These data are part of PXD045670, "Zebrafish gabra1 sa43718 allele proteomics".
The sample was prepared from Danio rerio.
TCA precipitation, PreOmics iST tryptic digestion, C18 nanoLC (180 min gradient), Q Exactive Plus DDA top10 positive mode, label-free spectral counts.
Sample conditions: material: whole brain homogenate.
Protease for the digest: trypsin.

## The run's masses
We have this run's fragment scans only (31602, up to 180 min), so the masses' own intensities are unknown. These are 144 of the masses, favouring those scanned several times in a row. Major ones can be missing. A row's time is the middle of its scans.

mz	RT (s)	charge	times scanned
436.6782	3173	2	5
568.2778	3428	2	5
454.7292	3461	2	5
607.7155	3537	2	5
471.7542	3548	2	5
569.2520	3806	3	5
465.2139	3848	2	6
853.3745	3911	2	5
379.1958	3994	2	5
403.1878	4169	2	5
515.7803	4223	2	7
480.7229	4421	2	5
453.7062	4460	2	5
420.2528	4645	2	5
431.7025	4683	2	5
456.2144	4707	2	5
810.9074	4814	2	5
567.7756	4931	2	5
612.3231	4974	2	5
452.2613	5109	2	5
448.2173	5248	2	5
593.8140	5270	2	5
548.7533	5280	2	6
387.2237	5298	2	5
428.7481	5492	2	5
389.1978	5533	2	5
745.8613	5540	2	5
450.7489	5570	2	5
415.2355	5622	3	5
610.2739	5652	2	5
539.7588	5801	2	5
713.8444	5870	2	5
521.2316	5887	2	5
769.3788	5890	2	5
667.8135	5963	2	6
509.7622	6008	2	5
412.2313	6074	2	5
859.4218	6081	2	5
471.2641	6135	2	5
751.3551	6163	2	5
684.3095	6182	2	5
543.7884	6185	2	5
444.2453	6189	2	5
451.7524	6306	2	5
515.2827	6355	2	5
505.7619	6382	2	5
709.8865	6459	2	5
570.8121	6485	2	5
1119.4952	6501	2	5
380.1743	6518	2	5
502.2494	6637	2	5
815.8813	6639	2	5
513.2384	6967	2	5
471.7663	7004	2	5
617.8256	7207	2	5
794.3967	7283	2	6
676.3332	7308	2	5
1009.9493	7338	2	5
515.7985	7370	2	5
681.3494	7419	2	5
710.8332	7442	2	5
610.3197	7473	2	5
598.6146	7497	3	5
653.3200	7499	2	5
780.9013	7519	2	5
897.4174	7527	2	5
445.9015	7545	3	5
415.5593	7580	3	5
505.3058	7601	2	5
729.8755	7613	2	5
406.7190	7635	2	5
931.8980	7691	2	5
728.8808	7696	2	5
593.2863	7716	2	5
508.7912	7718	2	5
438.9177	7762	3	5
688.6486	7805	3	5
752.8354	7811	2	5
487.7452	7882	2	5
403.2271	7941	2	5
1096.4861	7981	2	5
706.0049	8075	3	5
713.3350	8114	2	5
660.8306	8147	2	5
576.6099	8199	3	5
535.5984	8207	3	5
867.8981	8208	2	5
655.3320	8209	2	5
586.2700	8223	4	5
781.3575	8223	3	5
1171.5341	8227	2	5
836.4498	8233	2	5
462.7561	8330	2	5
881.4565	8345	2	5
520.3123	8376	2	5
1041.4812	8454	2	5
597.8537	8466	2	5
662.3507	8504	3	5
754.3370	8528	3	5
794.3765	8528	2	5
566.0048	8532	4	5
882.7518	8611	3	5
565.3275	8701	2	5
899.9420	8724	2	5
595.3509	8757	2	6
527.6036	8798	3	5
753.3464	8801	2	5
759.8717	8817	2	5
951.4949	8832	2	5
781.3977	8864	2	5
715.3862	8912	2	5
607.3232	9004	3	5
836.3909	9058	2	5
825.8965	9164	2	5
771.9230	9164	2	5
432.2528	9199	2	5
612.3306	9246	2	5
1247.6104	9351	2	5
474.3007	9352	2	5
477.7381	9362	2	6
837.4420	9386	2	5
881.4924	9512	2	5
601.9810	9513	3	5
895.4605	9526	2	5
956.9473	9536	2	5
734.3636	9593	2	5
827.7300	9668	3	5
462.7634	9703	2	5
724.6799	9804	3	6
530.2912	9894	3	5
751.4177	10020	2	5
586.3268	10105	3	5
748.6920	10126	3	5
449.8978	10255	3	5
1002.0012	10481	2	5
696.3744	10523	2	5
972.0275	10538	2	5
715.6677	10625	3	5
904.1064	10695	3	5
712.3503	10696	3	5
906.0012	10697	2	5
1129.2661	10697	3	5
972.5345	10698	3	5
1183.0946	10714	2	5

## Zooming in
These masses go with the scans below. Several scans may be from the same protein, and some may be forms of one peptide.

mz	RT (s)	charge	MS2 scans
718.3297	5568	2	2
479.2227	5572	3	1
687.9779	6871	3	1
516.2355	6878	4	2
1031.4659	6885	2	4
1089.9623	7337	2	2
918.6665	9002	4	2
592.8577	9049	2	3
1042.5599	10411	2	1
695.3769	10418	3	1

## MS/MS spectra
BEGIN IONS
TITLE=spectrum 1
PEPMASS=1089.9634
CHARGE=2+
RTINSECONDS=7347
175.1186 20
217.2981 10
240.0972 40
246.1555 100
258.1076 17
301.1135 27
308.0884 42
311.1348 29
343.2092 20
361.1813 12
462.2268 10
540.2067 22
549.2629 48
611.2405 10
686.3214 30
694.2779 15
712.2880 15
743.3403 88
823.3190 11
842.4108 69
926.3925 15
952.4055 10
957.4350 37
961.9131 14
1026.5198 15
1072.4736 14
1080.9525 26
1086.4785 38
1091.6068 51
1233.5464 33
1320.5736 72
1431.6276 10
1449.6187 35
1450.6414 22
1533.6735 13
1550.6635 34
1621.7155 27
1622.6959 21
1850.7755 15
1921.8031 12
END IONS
Likeliest peptide: EQAGGDATESFEDVGHSTDAR
Confidence: 0.99
Source protein: Cytochrome b5 (cyb5a, Q7T341)
Peak assignments:
y(1): 175.1186
y(2): 246.1555
y(3): 361.1813
y(4): 462.2268
y(5): 549.2629
y(6): 686.3214
y(7): 743.3403
y(8): 842.4108
y(9): 957.4350
y(10): 1086.4785
y(11): 1233.5464
y(12): 1320.5736
y(13): 1449.6187
y(14): 1550.6635
y(15): 1621.7155
y(18): 1850.7755
y(19): 1921.8031
b(2): 258.1076
y(19)-18^2: 952.4055
b(2)-18: 240.0972
b(3)-18: 311.1348
b(6)-18: 540.2067
b(7)-18: 611.2405
b(8)-18: 712.2880
parent-18^2: 1080.9525
int. AGGD: 301.1135

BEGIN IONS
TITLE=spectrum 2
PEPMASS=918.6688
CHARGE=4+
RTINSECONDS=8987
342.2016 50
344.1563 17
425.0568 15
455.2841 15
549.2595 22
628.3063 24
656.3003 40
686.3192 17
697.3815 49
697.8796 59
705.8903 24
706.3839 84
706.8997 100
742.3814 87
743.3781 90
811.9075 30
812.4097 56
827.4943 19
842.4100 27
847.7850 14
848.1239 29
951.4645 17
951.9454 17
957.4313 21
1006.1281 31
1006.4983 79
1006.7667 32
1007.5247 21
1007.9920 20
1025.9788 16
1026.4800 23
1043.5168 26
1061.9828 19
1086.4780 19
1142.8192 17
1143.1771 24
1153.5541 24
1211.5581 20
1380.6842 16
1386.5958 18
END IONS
Compared with scan 1, this peptide measures about 1492.73 Da heavier. The peaks in common include that scan's y(5), y(6), y(8), y(9) and y(10).
Likeliest peptide: FLEEHPGGEEVLREQAGGDATESFEDVGHSTDAR
Confidence: 0.90
Source protein: Cytochrome b5 (cyb5a, Q7T341)
Peak assignments:
y(5): 549.2595
y(6): 686.3192
y(8): 842.4100
y(9): 957.4313
y(10): 1086.4780
y(29)^3: 1006.1281
b(5): 656.3003
b(14)^2: 811.9075
b(19)^2: 1025.9788
b(32)^3: 1142.8192
y(3)-17: 344.1563
b(23)-17^2: 1211.5581
a(5): 628.3063
int. EVL: 342.2016
b(14)^2 isotope: 812.4097
b(19)^2 isotope: 1026.4800

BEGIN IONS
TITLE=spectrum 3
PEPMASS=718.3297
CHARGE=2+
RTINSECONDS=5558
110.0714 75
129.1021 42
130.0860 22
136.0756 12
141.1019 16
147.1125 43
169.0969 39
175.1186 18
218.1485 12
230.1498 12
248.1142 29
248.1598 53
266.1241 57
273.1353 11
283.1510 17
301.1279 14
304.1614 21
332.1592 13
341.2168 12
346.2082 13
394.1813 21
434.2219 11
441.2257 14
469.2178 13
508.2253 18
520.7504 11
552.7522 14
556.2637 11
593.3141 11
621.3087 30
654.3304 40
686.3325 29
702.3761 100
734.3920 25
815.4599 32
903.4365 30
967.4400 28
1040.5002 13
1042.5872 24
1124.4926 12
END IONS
Likeliest peptide: PAYHSALM(+15.99)DADTK
Confidence: 0.99
Source protein: Actin-related protein 2/3 complex subunit 3 (arpc3, Q6ZM62)
Peak assignments:
y(1): 147.1125
y(2): 248.1598
y(4): 434.2219
y(9): 967.4400
y(10)^2: 552.7522
b(2): 169.0969
b(3): 332.1592
b(4): 469.2178
y(1)-18: 129.1021
y(1)-17: 130.0860
y(2)-18: 230.1498
y(9)-64: 903.4365
y(10)-64: 1040.5002
y(10)-64^2: 520.7504
b(11)-64: 1124.4926
a(2): 141.1019
a(3): 304.1614
a(4): 441.2257
parent-64^2: 686.3325
imm. H: 110.0714
imm. Y: 136.0756
Another precursor seems to contribute: GAHQNIIPASTGAAK, 2+, precursor 718.39. Ions: y(2) 218.1485, b(3) 266.1241, y(4) 346.2082, b(4) 394.1813, b(5) 508.2253, b(6) 621.3087, y(8) 702.3761, b(7) 734.3920, y(9) 815.4599, y(11) 1042.5872

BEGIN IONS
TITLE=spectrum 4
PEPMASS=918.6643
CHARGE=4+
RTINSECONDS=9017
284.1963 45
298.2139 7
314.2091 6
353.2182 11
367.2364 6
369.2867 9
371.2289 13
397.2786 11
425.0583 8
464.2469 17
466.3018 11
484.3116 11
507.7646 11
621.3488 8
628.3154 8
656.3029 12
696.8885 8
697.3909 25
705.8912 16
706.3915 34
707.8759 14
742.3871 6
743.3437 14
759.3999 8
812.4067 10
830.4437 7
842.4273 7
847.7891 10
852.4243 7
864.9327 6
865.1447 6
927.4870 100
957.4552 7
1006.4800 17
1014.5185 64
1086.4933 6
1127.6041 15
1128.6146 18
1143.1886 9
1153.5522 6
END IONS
Same precursor as scan 2. Recurring here: that scan's b(5), y(8) and y(10).
Likeliest peptide: FLEEHPGGEEVLREQAGGDATESFEDVGHSTDAR
Confidence: 0.60
Source protein: Cytochrome b5 (cyb5a, Q7T341), if the peptide is right
Peak assignments:
y(7): 743.3437
y(8): 842.4273
y(9): 957.4552
y(10): 1086.4933
b(5): 656.3029
a(5): 628.3154

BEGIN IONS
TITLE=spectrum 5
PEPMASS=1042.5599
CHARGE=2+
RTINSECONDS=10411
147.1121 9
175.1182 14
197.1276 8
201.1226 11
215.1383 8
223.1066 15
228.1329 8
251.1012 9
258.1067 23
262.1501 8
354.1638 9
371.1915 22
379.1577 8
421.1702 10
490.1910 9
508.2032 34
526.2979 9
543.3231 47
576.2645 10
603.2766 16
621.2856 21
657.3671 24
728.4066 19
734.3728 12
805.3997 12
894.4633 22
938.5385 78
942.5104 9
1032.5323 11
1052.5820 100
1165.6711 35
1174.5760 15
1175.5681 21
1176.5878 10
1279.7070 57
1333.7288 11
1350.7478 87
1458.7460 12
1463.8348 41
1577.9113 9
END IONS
Likeliest peptide: SYQELIANINPIANPLASR
Confidence: 0.99
Source protein: H/ACA ribonucleoprotein complex subunit 2-like protein (nhp2, Q6PBV6)
Peak assignments:
y(1): 175.1182
y(2): 262.1501
y(5): 543.3231
y(6): 657.3671
y(7): 728.4066
y(9): 938.5385
y(10): 1052.5820
y(11): 1165.6711
y(12): 1279.7070
y(13): 1350.7478
y(14): 1463.8348
b(2): 251.1012
b(3): 379.1577
b(4): 508.2032
b(5): 621.2856
b(6): 734.3728
b(7): 805.3997
b(9): 1032.5323
y(5)-17: 526.2979
y(13)-17: 1333.7288
b(4)-18: 490.1910
b(5)-18: 603.2766
a(2): 223.1066
int. NI: 228.1329
int. QE: 258.1067
int. QEL: 371.1915
int. YQE: 421.1702

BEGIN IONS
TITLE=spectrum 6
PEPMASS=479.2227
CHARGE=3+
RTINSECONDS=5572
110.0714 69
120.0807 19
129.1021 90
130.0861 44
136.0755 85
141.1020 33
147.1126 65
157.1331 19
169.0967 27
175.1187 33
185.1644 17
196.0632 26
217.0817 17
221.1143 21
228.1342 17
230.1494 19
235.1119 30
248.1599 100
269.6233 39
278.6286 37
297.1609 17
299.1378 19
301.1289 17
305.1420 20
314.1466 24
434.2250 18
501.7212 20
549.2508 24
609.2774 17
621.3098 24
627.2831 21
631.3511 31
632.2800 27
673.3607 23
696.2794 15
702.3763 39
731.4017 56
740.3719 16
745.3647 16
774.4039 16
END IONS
Same neutral mass as scan 3, at another charge and at about the same time. Shared peaks include that scan's b(2), y(1), y(2) and y(4).
Likeliest peptide: PAYHSALM(+15.99)DADTK
Confidence: 0.99
Source protein: Actin-related protein 2/3 complex subunit 3 (arpc3, Q6ZM62)
Peak assignments:
y(1): 147.1126
y(2): 248.1599
y(4): 434.2250
y(5): 549.2508
y(6): 696.2794
b(2): 169.0967
b(4)^2: 235.1119
b(5)^2: 278.6286
b(6): 627.2831
b(6)^2: 314.1466
b(7): 740.3719
b(9)^2: 501.7212
y(1)-18: 129.1021
y(1)-17: 130.0861
y(2)-18: 230.1494
b(5)-18^2: 269.6233
b(6)-18: 609.2774
b(6)-18^2: 305.1420
a(2): 141.1020
int. DT: 217.0817
int. YH: 301.1289
imm. H: 110.0714
imm. Y: 136.0755

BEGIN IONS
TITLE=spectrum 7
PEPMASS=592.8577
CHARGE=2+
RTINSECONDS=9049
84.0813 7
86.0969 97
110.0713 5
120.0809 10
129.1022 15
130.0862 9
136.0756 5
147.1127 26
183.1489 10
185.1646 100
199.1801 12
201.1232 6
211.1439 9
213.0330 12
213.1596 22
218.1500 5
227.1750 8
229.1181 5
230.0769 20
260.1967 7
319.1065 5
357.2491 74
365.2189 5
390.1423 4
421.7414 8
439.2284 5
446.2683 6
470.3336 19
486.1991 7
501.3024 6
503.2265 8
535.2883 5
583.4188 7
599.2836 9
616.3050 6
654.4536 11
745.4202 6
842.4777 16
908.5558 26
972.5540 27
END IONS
Likeliest peptide: LVGNM(+15.99)ALLPLK
Confidence: 0.99
Source protein: Actin-related protein 2/3 complex subunit 3 (arpc3, Q6ZM62)
Peak assignments:
y(1): 147.1127
y(2): 260.1967
y(3): 357.2491
y(4): 470.3336
y(5): 583.4188
y(6): 654.4536
y(9): 972.5540
b(2): 213.1596
y(1)-18: 129.1022
y(1)-17: 130.0862
y(9)-64: 908.5558
a(2): 185.1646
int. LP-28: 183.1489
int. LL-28: 199.1801
int. LP: 211.1439
int. LL: 227.1750
int. GNM(+15.99): 319.1065
int. GNM(+15.99)A: 390.1423
imm. K-17: 84.0813
imm. L/I: 86.0969

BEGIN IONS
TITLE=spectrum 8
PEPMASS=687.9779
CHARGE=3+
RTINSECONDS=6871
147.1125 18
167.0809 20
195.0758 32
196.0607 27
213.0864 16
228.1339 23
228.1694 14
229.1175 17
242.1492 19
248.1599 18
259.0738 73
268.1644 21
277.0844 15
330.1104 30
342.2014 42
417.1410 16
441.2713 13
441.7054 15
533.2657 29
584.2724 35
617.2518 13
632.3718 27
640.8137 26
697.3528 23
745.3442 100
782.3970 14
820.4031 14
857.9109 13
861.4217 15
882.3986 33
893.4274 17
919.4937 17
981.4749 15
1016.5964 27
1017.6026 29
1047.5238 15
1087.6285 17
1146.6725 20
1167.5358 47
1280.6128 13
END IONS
Likeliest peptide: EM(+15.99)ASSM(+15.99)LIGEVHPDDRDK
Confidence: 0.99
Source protein: Cytochrome b5 (cyb5a, Q7T341)
Peak assignments:
y(1): 147.1125
y(4): 533.2657
y(6): 745.3442
y(7): 882.3986
y(7)^2: 441.7054
y(8): 981.4749
y(10): 1167.5358
y(10)^2: 584.2724
y(11): 1280.6128
y(11)^2: 640.8137
y(12)^2: 697.3528
y(15)^2: 857.9109
y(16)^2: 893.4274
b(2): 277.0844
y(16)-64^2: 861.4217
b(2)-64: 213.0864
b(2)-18: 259.0738
b(3)-18: 330.1104
b(4)-18: 417.1410
int. EV: 229.1175

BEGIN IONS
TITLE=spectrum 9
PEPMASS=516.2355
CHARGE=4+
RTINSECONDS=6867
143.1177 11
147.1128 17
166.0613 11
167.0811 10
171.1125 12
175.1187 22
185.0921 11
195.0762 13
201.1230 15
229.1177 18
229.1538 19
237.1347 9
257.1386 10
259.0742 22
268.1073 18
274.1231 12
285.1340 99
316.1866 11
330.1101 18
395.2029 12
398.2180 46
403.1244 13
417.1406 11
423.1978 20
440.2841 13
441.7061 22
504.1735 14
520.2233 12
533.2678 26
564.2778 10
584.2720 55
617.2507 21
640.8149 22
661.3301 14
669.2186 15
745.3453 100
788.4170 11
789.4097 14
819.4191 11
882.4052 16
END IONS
The same neutral mass as scan 8, at another charge and at about the same time. Shared peaks include that scan's y(1), y(4), y(6), y(7), y(7)^2, y(10)^2 and y(11)^2.
Likeliest peptide: EM(+15.99)ASSM(+15.99)LIGEVHPDDRDK
Confidence: 0.90
Source protein: Cytochrome b5 (cyb5a, Q7T341)
Peak assignments:
y(1): 147.1128
y(4): 533.2678
y(6): 745.3453
y(7): 882.4052
y(7)^2: 441.7061
y(10)^2: 584.2720
y(11)^2: 640.8149
b(6): 669.2186
b(2)-18: 259.0742
b(3)-18: 330.1101
b(4)-18: 417.1406
b(5)-18: 504.1735
int. IG-28: 143.1177
int. IG: 171.1125
int. EV-28: 201.1230
int. EV: 229.1177
int. VH: 237.1347
int. GEVH: 423.1978

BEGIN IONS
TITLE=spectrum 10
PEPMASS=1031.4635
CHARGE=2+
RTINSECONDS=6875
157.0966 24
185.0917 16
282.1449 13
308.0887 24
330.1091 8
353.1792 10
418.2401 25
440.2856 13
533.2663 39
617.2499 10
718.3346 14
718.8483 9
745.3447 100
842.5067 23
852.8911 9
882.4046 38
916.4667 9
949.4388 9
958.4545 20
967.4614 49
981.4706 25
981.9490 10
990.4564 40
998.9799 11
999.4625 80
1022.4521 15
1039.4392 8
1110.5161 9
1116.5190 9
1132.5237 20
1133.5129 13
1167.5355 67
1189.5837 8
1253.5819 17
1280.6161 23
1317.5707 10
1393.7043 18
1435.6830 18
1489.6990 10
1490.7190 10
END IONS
Same neutral mass as scan 9, in a different charge state and at about the same time. Shared peaks include scan 9's y(4), y(6) and y(7).
Likeliest peptide: EM(+15.99)ASSM(+15.99)LIGEVHPDDRDK
Confidence: 0.99
Source protein: Cytochrome b5 (cyb5a, Q7T341)
Peak assignments:
y(3): 418.2401
y(4): 533.2663
y(6): 745.3447
y(7): 882.4046
y(8): 981.4706
y(9): 1110.5161
y(10): 1167.5355
y(11): 1280.6161
y(12): 1393.7043
b(12): 1317.5707
b(3)-18: 330.1091
b(11)-64: 1116.5190
b(12)-64: 1253.5819
parent-64^2: 999.4625
parent-18^2: 1022.4521

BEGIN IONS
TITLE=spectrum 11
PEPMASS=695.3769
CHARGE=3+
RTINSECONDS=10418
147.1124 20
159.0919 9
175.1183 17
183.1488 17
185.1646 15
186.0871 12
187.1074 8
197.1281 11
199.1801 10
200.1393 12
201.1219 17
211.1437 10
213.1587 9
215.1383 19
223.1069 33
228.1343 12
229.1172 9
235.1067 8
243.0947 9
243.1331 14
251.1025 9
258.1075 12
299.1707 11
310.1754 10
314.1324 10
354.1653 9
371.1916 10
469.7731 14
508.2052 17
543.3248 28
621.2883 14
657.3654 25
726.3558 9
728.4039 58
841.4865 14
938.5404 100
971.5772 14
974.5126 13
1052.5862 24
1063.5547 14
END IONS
The same neutral mass as scan 5, in a different charge state and at about the same time. Shared peaks include that scan's b(4), b(5), y(1), y(5), y(6), y(7), y(9) and y(10).
Likeliest peptide: SYQELIANINPIANPLASR
Confidence: 0.99
Source protein: H/ACA ribonucleoprotein complex subunit 2-like protein (nhp2, Q6PBV6)
Peak assignments:
y(1): 175.1183
y(5): 543.3248
y(6): 657.3654
y(7): 728.4039
y(8): 841.4865
y(9): 938.5404
y(9)^2: 469.7731
y(10): 1052.5862
b(2): 251.1025
b(4): 508.2052
b(5): 621.2883
a(2): 223.1069
int. PI-28: 183.1488
int. AN: 186.0871
int. NI-28: 200.1393
int. PI: 211.1437
int. EL-28: 215.1383
int. NI: 228.1343
int. EL: 243.1331
int. QE: 258.1075
int. IAN: 299.1707
int. QEL: 371.1916

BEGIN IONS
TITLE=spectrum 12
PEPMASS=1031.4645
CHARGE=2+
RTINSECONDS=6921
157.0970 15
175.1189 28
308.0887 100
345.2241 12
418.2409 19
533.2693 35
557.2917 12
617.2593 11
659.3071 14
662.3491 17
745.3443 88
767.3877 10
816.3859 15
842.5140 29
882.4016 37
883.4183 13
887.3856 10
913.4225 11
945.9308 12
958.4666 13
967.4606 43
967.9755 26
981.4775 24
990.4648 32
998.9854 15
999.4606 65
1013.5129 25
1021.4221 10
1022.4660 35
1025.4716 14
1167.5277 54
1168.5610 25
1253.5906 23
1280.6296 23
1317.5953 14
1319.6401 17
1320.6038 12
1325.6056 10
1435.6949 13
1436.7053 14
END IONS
Same neutral mass as scan 9, in a different charge state. The peaks in common include that scan's y(4), y(6) and y(7).
Likeliest peptide: EM(+15.99)ASSM(+15.99)LIGEVHPDDRDK
Confidence: 0.90
Source protein: Cytochrome b5 (cyb5a, Q7T341)
Peak assignments:
y(3): 418.2409
y(4): 533.2693
y(6): 745.3443
y(7): 882.4016
y(8): 981.4775
y(10): 1167.5277
y(11): 1280.6296
b(12): 1317.5953
b(12)^2: 659.3071
b(12)-64: 1253.5906
parent-18^2: 1022.4660

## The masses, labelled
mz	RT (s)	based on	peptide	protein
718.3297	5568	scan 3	PAYHSALM(+15.99)DADTK	arpc3
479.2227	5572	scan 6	PAYHSALM(+15.99)DADTK	arpc3
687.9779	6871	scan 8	EM(+15.99)ASSM(+15.99)LIGEVHPDDRDK	cyb5a
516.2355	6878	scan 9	EM(+15.99)ASSM(+15.99)LIGEVHPDDRDK	cyb5a
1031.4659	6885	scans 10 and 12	EM(+15.99)ASSM(+15.99)LIGEVHPDDRDK	cyb5a
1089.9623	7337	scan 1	EQAGGDATESFEDVGHSTDAR	cyb5a
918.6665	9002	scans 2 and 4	FLEEHPGGEEVLREQAGGDATESFEDVGHSTDAR	cyb5a
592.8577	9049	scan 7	LVGNM(+15.99)ALLPLK	arpc3
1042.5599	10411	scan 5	SYQELIANINPIANPLASR	nhp2
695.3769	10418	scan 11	SYQELIANINPIANPLASR	nhp2

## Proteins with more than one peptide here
- Scans 1, 2, 8, 9, 10 and 12: 3 peptides of Cytochrome b5 (cyb5a, Q7T341). These scans cover residues 42-93 of its 137 residues. Scan 4 may belong here too.
- Scans 3, 6 and 7: 2 peptides of Actin-related protein 2/3 complex subunit 3 (arpc3, Q6ZM62). These scans cover residues 2-25 of its 178 residues.